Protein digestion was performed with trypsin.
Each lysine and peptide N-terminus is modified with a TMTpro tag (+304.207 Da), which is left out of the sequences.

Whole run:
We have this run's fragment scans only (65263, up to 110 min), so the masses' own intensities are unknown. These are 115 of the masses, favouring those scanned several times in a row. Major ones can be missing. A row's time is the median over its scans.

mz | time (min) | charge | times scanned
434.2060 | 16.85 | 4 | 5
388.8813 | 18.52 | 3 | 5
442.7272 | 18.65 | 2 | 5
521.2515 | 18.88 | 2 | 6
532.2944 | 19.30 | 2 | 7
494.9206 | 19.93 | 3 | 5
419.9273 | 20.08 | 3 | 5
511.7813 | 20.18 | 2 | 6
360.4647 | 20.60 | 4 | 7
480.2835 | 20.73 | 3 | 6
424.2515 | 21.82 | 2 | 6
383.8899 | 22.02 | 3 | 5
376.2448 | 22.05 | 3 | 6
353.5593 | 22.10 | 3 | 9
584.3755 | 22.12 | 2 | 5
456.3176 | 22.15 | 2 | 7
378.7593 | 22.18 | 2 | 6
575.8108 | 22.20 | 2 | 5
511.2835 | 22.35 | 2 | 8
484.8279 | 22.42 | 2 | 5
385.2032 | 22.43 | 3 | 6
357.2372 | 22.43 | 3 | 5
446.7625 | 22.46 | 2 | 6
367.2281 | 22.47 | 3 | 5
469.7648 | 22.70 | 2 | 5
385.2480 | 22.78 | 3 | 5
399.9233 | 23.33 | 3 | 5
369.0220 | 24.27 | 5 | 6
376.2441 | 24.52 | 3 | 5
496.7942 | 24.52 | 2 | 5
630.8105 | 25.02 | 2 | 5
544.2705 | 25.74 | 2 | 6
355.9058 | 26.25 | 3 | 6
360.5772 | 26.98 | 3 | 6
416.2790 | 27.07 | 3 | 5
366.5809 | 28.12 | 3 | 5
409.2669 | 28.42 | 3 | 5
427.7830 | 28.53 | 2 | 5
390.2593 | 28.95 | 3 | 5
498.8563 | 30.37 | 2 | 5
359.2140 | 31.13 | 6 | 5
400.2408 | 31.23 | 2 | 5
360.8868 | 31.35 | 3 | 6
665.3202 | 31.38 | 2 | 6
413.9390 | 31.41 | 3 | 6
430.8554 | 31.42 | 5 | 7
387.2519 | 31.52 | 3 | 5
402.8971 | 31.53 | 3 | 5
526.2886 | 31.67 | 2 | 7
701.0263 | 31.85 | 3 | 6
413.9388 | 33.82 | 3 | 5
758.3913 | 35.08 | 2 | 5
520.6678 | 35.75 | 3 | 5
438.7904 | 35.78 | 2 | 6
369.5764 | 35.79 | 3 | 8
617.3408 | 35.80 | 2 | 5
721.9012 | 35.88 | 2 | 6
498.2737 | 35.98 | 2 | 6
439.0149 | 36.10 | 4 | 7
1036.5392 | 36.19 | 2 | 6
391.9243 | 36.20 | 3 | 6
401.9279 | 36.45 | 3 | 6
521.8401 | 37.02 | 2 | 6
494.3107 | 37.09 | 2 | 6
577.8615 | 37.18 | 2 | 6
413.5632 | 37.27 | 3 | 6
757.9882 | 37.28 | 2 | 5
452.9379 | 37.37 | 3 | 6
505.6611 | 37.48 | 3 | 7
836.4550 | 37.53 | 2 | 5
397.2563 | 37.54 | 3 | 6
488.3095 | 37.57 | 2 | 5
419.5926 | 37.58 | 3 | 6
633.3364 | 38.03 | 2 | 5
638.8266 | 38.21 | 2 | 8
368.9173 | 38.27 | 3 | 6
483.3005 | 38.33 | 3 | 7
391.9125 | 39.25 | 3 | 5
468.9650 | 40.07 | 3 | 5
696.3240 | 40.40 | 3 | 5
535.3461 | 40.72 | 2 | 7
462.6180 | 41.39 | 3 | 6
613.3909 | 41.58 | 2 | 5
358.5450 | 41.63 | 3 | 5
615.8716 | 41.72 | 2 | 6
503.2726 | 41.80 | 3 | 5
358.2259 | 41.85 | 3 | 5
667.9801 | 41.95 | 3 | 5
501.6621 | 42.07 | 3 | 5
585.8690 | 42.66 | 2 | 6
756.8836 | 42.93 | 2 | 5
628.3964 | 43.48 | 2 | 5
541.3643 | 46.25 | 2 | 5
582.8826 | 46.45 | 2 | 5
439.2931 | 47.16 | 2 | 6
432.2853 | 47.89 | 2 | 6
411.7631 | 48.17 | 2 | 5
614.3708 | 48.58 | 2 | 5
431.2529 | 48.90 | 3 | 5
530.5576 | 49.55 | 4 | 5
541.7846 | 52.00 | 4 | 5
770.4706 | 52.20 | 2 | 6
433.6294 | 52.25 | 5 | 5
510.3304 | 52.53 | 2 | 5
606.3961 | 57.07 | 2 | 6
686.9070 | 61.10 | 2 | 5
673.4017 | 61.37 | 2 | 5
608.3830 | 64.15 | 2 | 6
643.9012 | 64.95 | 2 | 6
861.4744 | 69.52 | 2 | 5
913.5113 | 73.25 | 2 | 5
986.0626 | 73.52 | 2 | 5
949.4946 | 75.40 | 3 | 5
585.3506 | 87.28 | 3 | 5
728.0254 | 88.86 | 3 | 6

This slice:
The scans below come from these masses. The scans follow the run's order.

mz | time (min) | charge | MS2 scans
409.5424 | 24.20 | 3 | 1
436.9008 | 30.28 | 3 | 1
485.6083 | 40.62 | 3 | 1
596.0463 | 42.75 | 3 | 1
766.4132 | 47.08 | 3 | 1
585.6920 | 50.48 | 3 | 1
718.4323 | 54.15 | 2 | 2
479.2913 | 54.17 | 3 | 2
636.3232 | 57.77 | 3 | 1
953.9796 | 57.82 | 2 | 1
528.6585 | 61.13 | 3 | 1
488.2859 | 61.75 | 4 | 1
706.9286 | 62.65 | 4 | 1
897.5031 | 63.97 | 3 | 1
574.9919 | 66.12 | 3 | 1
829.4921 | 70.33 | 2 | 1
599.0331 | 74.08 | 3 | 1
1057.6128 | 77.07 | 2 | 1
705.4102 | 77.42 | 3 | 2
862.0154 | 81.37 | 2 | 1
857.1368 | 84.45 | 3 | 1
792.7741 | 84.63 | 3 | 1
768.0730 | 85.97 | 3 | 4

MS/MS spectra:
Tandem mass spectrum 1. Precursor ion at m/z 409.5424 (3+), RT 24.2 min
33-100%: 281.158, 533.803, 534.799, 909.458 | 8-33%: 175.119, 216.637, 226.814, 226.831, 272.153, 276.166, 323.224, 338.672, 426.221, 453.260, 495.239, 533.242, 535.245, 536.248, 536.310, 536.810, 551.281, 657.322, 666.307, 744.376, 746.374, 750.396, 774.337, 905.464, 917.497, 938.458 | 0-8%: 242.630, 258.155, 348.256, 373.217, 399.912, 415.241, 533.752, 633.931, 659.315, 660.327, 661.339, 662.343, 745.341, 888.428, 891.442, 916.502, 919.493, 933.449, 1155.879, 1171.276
Interpretation: MDDERTR [99%]
Peak identities: 175.119 -> y1, 276.166 -> y2, 216.637 -> y3++, 281.158 -> y4++, 338.672 -> y5++, 551.281 -> b2, 666.307 -> b3, 258.155 -> y2-H2O, 415.241 -> y3-NH3, 272.153 -> y4-H2O++, 659.315 -> y5-NH3, 774.337 -> y6-NH3, 933.449 -> b5-H2O

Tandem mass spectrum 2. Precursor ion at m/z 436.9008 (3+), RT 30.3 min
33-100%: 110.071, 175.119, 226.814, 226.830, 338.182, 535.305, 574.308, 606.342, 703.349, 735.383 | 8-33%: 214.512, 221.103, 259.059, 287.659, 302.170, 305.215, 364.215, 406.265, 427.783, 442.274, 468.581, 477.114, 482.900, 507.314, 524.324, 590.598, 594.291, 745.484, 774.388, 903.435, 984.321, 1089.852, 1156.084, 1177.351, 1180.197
Interpretation: TEAEHVYR [99%]
Peak identities: 175.119 -> y1, 338.182 -> y2, 574.308 -> y4, 287.659 -> y4++, 703.349 -> y5, 774.388 -> y6, 903.435 -> y7, 406.265 -> b1, 535.305 -> b2, 606.342 -> b3, 735.383 -> b4, 507.314 -> a2, 110.071 -> imm(H), 305.215 -> cleaved tag

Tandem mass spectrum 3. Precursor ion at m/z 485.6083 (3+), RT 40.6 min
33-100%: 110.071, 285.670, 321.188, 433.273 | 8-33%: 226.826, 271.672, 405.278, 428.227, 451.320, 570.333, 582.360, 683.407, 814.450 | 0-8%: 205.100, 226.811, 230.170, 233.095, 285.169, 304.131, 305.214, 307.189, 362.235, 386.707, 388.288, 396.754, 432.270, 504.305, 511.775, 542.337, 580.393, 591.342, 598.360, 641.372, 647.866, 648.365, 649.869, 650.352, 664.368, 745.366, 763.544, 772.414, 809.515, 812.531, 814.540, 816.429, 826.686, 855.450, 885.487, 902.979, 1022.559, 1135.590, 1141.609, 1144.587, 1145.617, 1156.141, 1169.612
Interpretation: GAHAMTMK [99%]
Peak identities: 451.320 -> y1, 582.360 -> y2, 683.407 -> y3, 814.450 -> y4, 885.487 -> y5, 511.775 -> y6++, 362.235 -> b1, 433.273 -> b2, 570.333 -> b3, 285.670 -> b3++, 641.372 -> b4, 321.188 -> b4++, 772.414 -> b5, 386.707 -> b5++, 855.450 -> b6-H2O, 428.227 -> b6-H2O++, 405.278 -> a2, 542.337 -> a3, 205.100 -> internal MT-CO, 233.095 -> internal MT, 304.131 -> internal AMT, 110.071 -> imm(H), 305.214 -> cleaved tag

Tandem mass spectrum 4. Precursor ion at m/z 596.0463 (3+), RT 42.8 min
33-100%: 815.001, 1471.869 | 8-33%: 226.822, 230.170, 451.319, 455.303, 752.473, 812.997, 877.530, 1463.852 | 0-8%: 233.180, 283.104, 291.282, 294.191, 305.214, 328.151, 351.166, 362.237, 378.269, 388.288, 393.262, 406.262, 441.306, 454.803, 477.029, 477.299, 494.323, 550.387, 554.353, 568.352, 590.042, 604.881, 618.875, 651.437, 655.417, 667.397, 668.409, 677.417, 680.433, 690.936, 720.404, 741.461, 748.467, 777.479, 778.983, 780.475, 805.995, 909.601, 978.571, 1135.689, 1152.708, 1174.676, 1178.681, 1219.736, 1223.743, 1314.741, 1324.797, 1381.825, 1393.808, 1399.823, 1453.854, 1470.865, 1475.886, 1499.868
Interpretation: TAKPETVK [99%]
Peak identities: 451.319 -> y1, 550.387 -> y2, 651.437 -> y3, 780.475 -> y4, 877.530 -> y5, 655.417 -> y6++, 690.936 -> y7++, 406.262 -> b1, 477.299 -> b2, 909.601 -> b3, 455.303 -> b3++, 1135.689 -> b5, 568.352 -> b5++, 618.875 -> b6++, 668.409 -> b7++, 378.269 -> a1, 590.042 -> p-H2O+++, 328.151 -> internal PET, 305.214 -> cleaved tag

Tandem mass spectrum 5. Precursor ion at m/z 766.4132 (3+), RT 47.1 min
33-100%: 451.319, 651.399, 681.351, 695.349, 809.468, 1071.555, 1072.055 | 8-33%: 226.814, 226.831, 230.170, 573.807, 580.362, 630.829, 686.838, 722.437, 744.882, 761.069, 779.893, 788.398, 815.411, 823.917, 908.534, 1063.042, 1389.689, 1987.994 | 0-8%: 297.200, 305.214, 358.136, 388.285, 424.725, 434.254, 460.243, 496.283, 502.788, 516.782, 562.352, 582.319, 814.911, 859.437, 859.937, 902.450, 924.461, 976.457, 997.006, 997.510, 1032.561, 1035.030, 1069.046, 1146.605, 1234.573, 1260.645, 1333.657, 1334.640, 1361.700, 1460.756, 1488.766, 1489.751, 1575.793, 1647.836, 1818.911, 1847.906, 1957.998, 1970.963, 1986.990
Interpretation: EREEALNNEVSAAEK [99%]
Peak identities: 451.319 -> y1, 580.362 -> y2, 651.399 -> y3, 722.437 -> y4, 809.468 -> y5, 908.534 -> y6, 434.254 -> b1, 424.725 -> b4++, 460.243 -> b5++, 1032.561 -> b6, 516.782 -> b6++, 1146.605 -> b7, 573.807 -> b7++, 1260.645 -> b8, 630.829 -> b8++, 1389.689 -> b9, 695.349 -> b9++, 1488.766 -> b10, 744.882 -> b10++, 1575.793 -> b11, 788.398 -> b11++, 823.917 -> b12++, 859.437 -> b13++, 562.352 -> y2-H2O, 902.450 -> b5-NH3, 686.838 -> b9-NH3++, 779.893 -> b11-NH3++, 814.911 -> b12-H2O++, 815.411 -> b12-NH3++, 1361.700 -> a9, 1460.756 -> a10, 358.136 -> internal NNE, 305.214 -> cleaved tag, 859.937 -> b13++ isotope

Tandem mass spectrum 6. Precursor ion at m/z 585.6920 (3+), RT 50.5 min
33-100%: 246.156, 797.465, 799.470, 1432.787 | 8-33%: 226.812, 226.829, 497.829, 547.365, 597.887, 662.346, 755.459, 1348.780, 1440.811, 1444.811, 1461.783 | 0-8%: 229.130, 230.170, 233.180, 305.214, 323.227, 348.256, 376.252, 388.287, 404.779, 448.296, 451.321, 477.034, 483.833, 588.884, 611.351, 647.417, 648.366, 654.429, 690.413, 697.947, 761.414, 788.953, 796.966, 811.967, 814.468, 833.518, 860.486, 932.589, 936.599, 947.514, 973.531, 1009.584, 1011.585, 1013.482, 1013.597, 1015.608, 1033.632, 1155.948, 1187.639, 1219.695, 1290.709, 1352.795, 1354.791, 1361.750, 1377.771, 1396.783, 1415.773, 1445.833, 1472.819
Interpretation: AKSVVTISDAR [99%]
Peak identities: 246.156 -> y2, 662.346 -> y6, 761.414 -> y7, 860.486 -> y8, 947.514 -> y9, 690.413 -> y10++, 376.252 -> b1, 404.779 -> b2++, 448.296 -> b3++, 497.829 -> b4++, 547.365 -> b5++, 597.887 -> b6++, 654.429 -> b7++, 697.947 -> b8++, 755.459 -> b9++, 229.130 -> y2-NH3, 588.884 -> b6-H2O++, 348.256 -> a1, 305.214 -> cleaved tag

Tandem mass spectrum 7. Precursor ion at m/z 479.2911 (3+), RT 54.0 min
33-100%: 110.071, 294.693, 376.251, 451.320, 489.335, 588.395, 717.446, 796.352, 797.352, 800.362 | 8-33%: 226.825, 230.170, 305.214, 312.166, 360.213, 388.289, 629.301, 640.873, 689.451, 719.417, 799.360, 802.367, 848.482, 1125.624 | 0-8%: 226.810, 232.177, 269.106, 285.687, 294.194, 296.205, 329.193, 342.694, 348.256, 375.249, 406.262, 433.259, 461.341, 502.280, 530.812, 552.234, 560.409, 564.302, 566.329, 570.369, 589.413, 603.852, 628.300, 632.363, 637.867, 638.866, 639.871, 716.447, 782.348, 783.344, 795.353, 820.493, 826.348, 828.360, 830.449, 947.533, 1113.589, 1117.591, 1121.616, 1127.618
Interpretation: ALVEMHK [99%]
Peak identities: 451.320 -> y1, 294.693 -> y2++, 719.417 -> y3, 360.213 -> y3++, 947.533 -> y5, 530.812 -> y6++, 376.251 -> b1, 489.335 -> b2, 717.446 -> b4, 848.482 -> b5, 570.369 -> y2-H2O, 830.449 -> y4-H2O, 348.256 -> a1, 461.341 -> a2, 560.409 -> a3, 689.451 -> a4, 820.493 -> a5, 269.106 -> internal MH, 110.071 -> imm(H), 305.214 -> cleaved tag

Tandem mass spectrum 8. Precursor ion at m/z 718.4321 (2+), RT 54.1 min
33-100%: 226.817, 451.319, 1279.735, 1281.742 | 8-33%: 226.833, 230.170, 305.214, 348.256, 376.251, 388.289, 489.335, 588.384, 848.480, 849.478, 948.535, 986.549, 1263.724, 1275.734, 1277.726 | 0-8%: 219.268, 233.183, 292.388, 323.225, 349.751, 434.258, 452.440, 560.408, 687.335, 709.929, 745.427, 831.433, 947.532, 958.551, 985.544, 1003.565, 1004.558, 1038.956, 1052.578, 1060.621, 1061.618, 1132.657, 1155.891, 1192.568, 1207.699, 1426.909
Same neutral mass as scan 7, in a different charge state and at about the same time. Shared peaks include that scan's b1, b2, b5, y1 and y5.
Interpretation: ALVEMHK [90%]
Peak identities: 451.319 -> y1, 588.384 -> y2, 947.532 -> y5, 1060.621 -> y6, 376.251 -> b1, 489.335 -> b2, 848.480 -> b5, 985.544 -> b6, 831.433 -> y4-NH3, 348.256 -> a1, 560.408 -> a3, 305.214 -> cleaved tag

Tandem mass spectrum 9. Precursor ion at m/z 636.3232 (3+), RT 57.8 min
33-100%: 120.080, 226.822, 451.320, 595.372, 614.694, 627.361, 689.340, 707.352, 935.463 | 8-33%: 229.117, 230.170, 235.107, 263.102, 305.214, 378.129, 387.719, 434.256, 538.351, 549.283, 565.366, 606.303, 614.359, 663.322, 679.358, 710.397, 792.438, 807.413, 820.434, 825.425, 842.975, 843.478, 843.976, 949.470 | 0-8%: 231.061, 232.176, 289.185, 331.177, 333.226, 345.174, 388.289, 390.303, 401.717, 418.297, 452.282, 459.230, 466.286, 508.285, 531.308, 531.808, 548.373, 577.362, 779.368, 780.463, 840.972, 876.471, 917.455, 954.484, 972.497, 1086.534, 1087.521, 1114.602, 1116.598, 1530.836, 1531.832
Interpretation: EDGTIDFDDGSK [99%]
Peak identities: 451.320 -> y1, 538.351 -> y2, 595.372 -> y3, 710.397 -> y4, 825.425 -> y5, 972.497 -> y6, 1087.521 -> y7, 434.256 -> b1, 549.283 -> b2, 606.303 -> b3, 707.352 -> b4, 820.434 -> b5, 935.463 -> b6, 577.362 -> y3-H2O, 289.185 -> y3-H2O++, 807.413 -> y5-H2O, 954.484 -> y6-H2O, 689.340 -> b4-H2O, 917.455 -> b6-H2O, 679.358 -> a4, 792.438 -> a5, 229.117 -> internal ID, 231.061 -> internal DD, 235.107 -> internal DF-CO, 263.102 -> internal DF, 378.129 -> internal DFD, 120.080 -> imm(F), 305.214 -> cleaved tag

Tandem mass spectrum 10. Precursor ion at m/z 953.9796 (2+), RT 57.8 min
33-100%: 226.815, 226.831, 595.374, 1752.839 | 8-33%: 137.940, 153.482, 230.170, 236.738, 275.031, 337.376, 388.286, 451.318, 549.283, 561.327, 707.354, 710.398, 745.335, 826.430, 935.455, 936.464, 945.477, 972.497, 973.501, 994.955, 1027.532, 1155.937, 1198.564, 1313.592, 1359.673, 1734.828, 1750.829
The same neutral mass as scan 9, in a different charge state and at about the same time. Recurring here: scan 9's b2, b4, b6, y1, y3, y4 and y6.
Interpretation: EDGTIDFDDGSK [99%]
Peak identities: 451.318 -> y1, 595.374 -> y3, 710.398 -> y4, 972.497 -> y6, 549.283 -> b2, 707.354 -> b4, 935.455 -> b6, 945.477 -> p-NH3++, 936.464 -> b6 isotope

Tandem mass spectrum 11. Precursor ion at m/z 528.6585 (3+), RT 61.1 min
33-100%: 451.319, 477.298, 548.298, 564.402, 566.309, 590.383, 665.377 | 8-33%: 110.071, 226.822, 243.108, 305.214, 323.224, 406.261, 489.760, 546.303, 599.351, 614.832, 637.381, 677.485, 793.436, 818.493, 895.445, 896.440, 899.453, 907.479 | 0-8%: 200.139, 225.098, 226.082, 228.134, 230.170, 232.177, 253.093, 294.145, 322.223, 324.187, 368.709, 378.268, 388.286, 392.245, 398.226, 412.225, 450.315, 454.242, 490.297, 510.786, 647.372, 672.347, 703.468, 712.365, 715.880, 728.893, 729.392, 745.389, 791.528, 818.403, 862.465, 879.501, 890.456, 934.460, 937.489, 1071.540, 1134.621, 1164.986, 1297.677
Interpretation: SSSVQNLIK [99%]
Peak identities: 451.319 -> y1, 564.402 -> y2, 677.485 -> y3, 791.528 -> y4, 392.245 -> b1, 566.309 -> b3, 665.377 -> b4, 793.436 -> b5, 907.479 -> b6, 548.298 -> b3-H2O, 647.372 -> b4-H2O, 890.456 -> b6-NH3, 637.381 -> a4, 200.139 -> internal VQ-CO, 228.134 -> internal VQ, 243.108 -> internal QN, 305.214 -> cleaved tag

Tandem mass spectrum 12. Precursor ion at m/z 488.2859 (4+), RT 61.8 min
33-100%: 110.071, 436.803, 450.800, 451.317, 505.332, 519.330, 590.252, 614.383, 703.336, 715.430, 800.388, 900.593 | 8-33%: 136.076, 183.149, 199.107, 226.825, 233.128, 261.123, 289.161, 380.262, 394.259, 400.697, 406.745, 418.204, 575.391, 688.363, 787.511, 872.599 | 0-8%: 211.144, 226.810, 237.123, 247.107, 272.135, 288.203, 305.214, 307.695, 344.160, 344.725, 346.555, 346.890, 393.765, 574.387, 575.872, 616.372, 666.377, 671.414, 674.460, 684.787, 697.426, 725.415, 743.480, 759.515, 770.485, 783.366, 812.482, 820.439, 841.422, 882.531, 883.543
Interpretation: RAVGVLHLPLGDENR [99%]
Peak identities: 289.161 -> y2, 418.204 -> y3, 590.252 -> y5, 703.336 -> y6, 800.388 -> y7, 400.697 -> y7++, 344.725 -> b4++, 787.511 -> b5, 394.259 -> b5++, 900.593 -> b6, 450.800 -> b6++, 519.330 -> b7++, 346.555 -> b7+++, 575.872 -> b8++, 272.135 -> y2-NH3, 783.366 -> y7-NH3, 671.414 -> b4-NH3, 770.485 -> b5-NH3, 759.515 -> a5, 872.599 -> a6, 183.149 -> internal LP-CO, 211.144 -> internal LP, 110.071 -> imm(H), 305.214 -> cleaved tag, 346.890 -> b7+++ isotope

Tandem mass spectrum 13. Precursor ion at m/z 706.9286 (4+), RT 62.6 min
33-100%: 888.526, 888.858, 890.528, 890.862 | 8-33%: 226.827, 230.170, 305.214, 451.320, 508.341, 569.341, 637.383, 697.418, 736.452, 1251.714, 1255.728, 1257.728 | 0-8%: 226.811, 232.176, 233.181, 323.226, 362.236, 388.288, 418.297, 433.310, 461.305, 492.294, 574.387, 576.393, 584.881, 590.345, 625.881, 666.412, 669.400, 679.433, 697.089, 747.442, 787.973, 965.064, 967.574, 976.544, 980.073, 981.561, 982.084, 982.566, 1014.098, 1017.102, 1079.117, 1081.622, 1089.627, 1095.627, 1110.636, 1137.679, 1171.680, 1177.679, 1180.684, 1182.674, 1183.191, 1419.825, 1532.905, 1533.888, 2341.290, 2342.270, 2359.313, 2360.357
Interpretation: GVEKDISGVYKVEGK [99%]
Peak identities: 451.320 -> y1, 508.341 -> y2, 637.383 -> y3, 736.452 -> y4, 584.881 -> y5++, 666.412 -> y6++, 787.973 -> y9++, 362.236 -> b1, 461.305 -> b2, 590.345 -> b3, 1137.679 -> b5, 569.341 -> b5++, 625.881 -> b6++, 669.400 -> b7++, 747.442 -> b9++, 697.089 -> b11+++, 433.310 -> a2, 305.214 -> cleaved tag, 697.418 -> b11+++ isotope

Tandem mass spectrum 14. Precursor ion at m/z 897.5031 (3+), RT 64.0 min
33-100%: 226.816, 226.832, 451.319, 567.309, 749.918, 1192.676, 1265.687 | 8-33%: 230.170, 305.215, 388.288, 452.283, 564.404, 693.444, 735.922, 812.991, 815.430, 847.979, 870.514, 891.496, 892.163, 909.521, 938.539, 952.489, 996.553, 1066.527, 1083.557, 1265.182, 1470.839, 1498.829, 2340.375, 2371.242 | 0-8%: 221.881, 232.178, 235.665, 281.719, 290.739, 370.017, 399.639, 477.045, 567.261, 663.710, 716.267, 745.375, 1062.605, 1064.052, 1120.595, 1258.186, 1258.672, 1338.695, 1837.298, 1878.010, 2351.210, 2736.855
Interpretation: FDFTHNKPVSSEEIK [99%]
Peak identities: 451.319 -> y1, 564.404 -> y2, 693.444 -> y3, 909.521 -> y5, 996.553 -> y6, 1192.676 -> y8, 812.991 -> y9++, 938.539 -> y11++, 1062.605 -> y13++, 452.283 -> b1, 567.309 -> b2, 815.430 -> b4, 952.489 -> b5, 1066.527 -> b6, 1498.829 -> b7, 749.918 -> b7++, 847.979 -> b9++, 891.496 -> b10++, 1064.052 -> b13++, 1120.595 -> b14++, 1470.839 -> a7, 305.215 -> cleaved tag

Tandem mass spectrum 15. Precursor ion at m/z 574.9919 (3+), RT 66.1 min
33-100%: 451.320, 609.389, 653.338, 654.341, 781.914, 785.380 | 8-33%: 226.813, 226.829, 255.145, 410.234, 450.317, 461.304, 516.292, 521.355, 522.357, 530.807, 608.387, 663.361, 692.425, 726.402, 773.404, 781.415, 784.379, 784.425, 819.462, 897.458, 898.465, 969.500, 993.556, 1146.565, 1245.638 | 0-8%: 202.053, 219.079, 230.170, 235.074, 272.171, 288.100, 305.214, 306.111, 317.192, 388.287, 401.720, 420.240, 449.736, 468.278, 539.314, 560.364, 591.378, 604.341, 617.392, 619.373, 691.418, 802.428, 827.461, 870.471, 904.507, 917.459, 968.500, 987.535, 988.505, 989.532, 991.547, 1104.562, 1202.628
Interpretation: GVVGTADRFPFPR [99%]
Peak identities: 272.171 -> y2, 516.292 -> y4, 663.361 -> y5, 819.462 -> y6, 410.234 -> y6++, 461.304 -> b2, 617.392 -> b4, 904.507 -> b7, 530.807 -> b8++, 604.341 -> b9++, 726.402 -> b11++, 255.145 -> y2-NH3, 802.428 -> y6-NH3, 401.720 -> y6-NH3++, 917.459 -> y7-NH3, 988.505 -> y8-NH3, 1146.565 -> y10-NH3, 1245.638 -> y11-NH3, 305.214 -> cleaved tag
Probable co-eluting peptide: YADMLAM(+15.99)SAK [z=3] - 451.320 -> y1, 522.357 -> y2, 539.314 -> b2, 609.389 -> y3, 654.341 -> b3, 785.380 -> b4, 827.461 -> y5, 898.465 -> b5, 969.500 -> b6

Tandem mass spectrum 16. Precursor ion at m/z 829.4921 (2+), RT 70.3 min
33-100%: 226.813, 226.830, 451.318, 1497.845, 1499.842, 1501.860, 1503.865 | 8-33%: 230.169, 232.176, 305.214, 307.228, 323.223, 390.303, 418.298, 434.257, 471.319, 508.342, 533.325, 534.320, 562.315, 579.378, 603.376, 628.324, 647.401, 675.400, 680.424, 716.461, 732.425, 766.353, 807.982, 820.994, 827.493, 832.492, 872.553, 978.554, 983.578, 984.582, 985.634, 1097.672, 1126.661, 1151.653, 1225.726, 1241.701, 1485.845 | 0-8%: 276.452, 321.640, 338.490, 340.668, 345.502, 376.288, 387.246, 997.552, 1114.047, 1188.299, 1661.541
Interpretation: EGAIGVFTAGK [99%]
Peak identities: 451.318 -> y1, 508.342 -> y2, 579.378 -> y3, 680.424 -> y4, 827.493 -> y5, 983.578 -> y7, 434.257 -> b1, 562.315 -> b3, 675.400 -> b4, 732.425 -> b5, 978.554 -> b7, 534.320 -> a3, 647.401 -> a4, 305.214 -> cleaved tag

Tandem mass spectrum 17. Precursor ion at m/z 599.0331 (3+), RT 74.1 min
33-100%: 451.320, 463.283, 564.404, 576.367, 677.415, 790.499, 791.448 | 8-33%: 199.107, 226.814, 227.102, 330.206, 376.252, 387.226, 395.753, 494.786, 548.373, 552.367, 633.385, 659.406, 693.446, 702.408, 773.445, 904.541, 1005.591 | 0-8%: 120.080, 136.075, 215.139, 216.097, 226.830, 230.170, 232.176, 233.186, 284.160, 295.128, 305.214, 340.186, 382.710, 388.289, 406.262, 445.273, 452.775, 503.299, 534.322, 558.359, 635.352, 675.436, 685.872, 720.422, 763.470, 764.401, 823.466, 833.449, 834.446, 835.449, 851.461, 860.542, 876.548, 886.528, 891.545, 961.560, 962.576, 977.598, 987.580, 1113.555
Interpretation: ASLTNLTPELK [99%]
Peak identities: 451.320 -> y1, 564.404 -> y2, 693.446 -> y3, 790.499 -> y4, 395.753 -> y4++, 891.545 -> y5, 376.252 -> b1, 463.283 -> b2, 576.367 -> b3, 677.415 -> b4, 904.541 -> b6, 1005.591 -> b7, 675.436 -> y3-H2O, 445.273 -> b2-H2O, 558.359 -> b3-H2O, 659.406 -> b4-H2O, 773.445 -> b5-H2O, 886.528 -> b6-H2O, 987.580 -> b7-H2O, 548.373 -> a3, 876.548 -> a6, 977.598 -> a7, 199.107 -> internal TP, 215.139 -> internal LT, 216.097 -> internal TN, 227.102 -> internal PE, 340.186 -> internal PEL, 305.214 -> cleaved tag

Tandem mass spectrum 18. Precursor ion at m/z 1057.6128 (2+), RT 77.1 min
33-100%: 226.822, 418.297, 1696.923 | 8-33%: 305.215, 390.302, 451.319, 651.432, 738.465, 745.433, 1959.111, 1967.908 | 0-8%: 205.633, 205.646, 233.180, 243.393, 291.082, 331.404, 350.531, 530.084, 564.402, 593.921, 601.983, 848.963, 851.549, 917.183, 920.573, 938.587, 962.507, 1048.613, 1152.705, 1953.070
Interpretation: IPSSSGETLSLSSLK [99%]
Peak identities: 451.319 -> y1, 564.402 -> y2, 651.432 -> y3, 738.465 -> y4, 851.549 -> y5, 938.587 -> y6, 1152.705 -> y8, 1696.923 -> y14, 848.963 -> y14++, 418.297 -> b1, 962.507 -> b7, 920.573 -> y6-H2O, 390.302 -> a1, 1048.613 -> p-H2O++, 305.215 -> cleaved tag

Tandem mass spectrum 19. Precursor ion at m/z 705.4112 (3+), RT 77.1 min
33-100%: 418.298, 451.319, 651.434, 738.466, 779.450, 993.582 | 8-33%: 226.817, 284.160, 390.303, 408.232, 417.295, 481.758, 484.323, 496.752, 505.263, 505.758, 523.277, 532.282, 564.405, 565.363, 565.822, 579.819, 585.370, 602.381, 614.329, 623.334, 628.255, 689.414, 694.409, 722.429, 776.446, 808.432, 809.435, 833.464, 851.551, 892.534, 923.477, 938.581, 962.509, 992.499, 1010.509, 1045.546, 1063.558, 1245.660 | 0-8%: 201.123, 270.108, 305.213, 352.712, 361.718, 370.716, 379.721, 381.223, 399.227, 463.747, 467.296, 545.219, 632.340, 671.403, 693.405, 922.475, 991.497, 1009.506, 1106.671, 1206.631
Same neutral mass as scan 18, at another charge and at about the same time. Recurring here: that scan's b1, b7, y1, y2, y3, y4, y5 and y6.
Interpretation: IPSSSGETLSLSSLK [99%]
Peak identities: 451.319 -> y1, 564.405 -> y2, 651.434 -> y3, 738.466 -> y4, 851.551 -> y5, 938.581 -> y6, 418.298 -> b1, 602.381 -> b3, 689.414 -> b4, 776.446 -> b5, 833.464 -> b6, 962.509 -> b7, 1063.558 -> b8, 671.403 -> b4-H2O, 1045.546 -> b8-H2O, 1245.660 -> b10-H2O, 390.303 -> a1, 201.123 -> internal LS, 545.219 -> internal PSSSGE, 305.213 -> cleaved tag
Probable co-eluting peptide: IFEDNSLTIGHTPLVR [z=3] - 484.323 -> y4, 565.363 -> b2, 585.370 -> y5, 694.409 -> b3, 722.429 -> y6, 779.450 -> y7, 809.435 -> b4, 892.534 -> y8, 923.477 -> b5, 993.582 -> y9, 1010.509 -> b6, 1106.671 -> y10

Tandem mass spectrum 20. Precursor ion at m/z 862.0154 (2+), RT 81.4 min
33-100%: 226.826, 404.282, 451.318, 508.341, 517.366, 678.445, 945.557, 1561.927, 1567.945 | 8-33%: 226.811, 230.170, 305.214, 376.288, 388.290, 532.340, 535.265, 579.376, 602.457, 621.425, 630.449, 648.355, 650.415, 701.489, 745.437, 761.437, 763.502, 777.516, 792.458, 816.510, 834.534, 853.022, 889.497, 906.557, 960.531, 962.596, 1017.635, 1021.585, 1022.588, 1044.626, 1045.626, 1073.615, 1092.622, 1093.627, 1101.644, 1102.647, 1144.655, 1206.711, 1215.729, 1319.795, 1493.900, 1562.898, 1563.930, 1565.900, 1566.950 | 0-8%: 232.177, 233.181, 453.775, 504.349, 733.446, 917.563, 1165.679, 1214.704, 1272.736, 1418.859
Interpretation: DDLIQALAQK [99%]
Peak identities: 451.318 -> y1, 579.376 -> y2, 650.415 -> y3, 763.502 -> y4, 834.534 -> y5, 962.596 -> y6, 535.265 -> b2, 648.355 -> b3, 761.437 -> b4, 889.497 -> b5, 960.531 -> b6, 1073.615 -> b7, 1144.655 -> b8, 945.557 -> y6-NH3, 733.446 -> a4, 1045.626 -> a7, 853.022 -> p-H2O++, 305.214 -> cleaved tag
Probable co-eluting peptide: VLLADEVGLGK [z=2] - 508.341 -> y2, 517.366 -> b2, 621.425 -> y3, 630.449 -> b3, 678.445 -> y4, 701.489 -> b4, 777.516 -> y5, 816.510 -> b5, 906.557 -> y6, 1021.585 -> y7, 1044.626 -> b7, 1092.622 -> y8, 1101.644 -> b8

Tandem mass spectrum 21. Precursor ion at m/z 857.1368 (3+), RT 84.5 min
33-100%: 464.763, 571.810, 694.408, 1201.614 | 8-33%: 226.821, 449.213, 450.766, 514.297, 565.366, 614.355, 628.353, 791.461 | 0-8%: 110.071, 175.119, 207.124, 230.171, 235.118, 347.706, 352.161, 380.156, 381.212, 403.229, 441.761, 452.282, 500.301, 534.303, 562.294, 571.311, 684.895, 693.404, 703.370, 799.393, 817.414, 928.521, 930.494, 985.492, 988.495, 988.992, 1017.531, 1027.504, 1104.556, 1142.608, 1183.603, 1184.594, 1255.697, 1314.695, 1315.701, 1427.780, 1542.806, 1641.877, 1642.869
Interpretation: FIEPHVDLIPSSLNNSVLDR [99%]
Peak identities: 175.119 -> y1, 403.229 -> y3, 703.370 -> y6, 817.414 -> y7, 930.494 -> y8, 1017.531 -> y9, 1104.556 -> y10, 1201.614 -> y11, 1314.695 -> y12, 1427.780 -> y13, 1542.806 -> y14, 1641.877 -> y15, 452.282 -> b1, 565.366 -> b2, 694.408 -> b3, 791.461 -> b4, 928.521 -> b5, 464.763 -> b5++, 514.297 -> b6++, 1142.608 -> b7, 571.810 -> b7++, 1255.697 -> b8, 628.353 -> b8++, 684.895 -> b9++, 1183.603 -> y11-H2O, 1184.594 -> y11-NH3, 207.124 -> internal PH-CO, 235.118 -> internal PH, 352.161 -> internal HVD, 449.213 -> internal PHVD, 562.294 -> internal PHVDL, 110.071 -> imm(H), 1315.701 -> y12 isotope, 1642.869 -> y15 isotope

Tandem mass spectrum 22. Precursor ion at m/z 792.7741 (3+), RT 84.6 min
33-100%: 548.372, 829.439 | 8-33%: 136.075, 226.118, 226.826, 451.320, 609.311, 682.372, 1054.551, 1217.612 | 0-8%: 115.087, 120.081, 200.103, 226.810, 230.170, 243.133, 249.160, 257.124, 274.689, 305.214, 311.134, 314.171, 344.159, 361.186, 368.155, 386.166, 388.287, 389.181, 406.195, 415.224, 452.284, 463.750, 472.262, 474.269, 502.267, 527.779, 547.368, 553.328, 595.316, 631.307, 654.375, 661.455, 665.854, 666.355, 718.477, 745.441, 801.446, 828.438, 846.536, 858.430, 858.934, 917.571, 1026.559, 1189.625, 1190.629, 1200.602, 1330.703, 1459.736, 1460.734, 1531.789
Interpretation: FTEFPQYIEAQGIPK [99%]
Peak identities: 451.320 -> y1, 548.372 -> y2, 274.689 -> y2++, 661.455 -> y3, 718.477 -> y4, 846.536 -> y5, 917.571 -> y6, 452.284 -> b1, 553.328 -> b2, 682.372 -> b3, 829.439 -> b4, 1054.551 -> b6, 1217.612 -> b7, 1330.703 -> b8, 1459.736 -> b9, 654.375 -> a3, 801.446 -> a4, 1026.559 -> a6, 1189.625 -> a7, 200.103 -> internal AQ, 226.118 -> internal PQ, 243.133 -> internal IE, 257.124 -> internal AQG, 314.171 -> internal IEA, 386.166 -> internal EAQG, 389.181 -> internal PQY, 406.195 -> internal YIE, 502.267 -> internal PQYI, 631.307 -> internal PQYIE, 120.081 -> imm(F), 136.075 -> imm(Y), 305.214 -> cleaved tag, 1190.629 -> a7 isotope, 1460.734 -> b9 isotope

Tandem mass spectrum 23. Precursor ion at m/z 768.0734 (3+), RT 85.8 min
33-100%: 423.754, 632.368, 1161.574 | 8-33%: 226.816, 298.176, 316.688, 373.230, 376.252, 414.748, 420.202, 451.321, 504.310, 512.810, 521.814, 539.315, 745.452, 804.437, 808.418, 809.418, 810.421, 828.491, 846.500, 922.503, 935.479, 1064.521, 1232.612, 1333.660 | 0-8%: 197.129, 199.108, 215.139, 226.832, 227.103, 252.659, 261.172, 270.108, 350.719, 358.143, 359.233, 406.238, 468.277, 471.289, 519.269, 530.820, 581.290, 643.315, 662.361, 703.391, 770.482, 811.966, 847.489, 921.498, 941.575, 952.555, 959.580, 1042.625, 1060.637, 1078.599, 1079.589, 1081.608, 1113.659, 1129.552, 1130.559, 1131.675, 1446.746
Interpretation: none found

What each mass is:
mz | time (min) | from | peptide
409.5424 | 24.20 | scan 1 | MDDERTR
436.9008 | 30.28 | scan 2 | TEAEHVYR
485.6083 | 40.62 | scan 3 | GAHAMTMK
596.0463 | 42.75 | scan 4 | TAKPETVK
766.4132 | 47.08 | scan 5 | EREEALNNEVSAAEK
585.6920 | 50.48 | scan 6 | AKSVVTISDAR
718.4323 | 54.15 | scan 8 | ALVEMHK
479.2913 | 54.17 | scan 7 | ALVEMHK
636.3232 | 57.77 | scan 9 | EDGTIDFDDGSK
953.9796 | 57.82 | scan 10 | EDGTIDFDDGSK
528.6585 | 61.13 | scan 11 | SSSVQNLIK
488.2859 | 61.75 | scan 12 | RAVGVLHLPLGDENR
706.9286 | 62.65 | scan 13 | GVEKDISGVYKVEGK
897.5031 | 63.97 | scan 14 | FDFTHNKPVSSEEIK
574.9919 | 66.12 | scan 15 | GVVGTADRFPFPR
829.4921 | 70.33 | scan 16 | EGAIGVFTAGK
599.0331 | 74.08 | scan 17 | ASLTNLTPELK
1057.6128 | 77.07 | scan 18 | IPSSSGETLSLSSLK
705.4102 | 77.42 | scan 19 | IPSSSGETLSLSSLK
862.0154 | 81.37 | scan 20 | DDLIQALAQK
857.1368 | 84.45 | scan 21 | FIEPHVDLIPSSLNNSVLDR
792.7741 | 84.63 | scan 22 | FTEFPQYIEAQGIPK
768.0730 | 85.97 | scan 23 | unassigned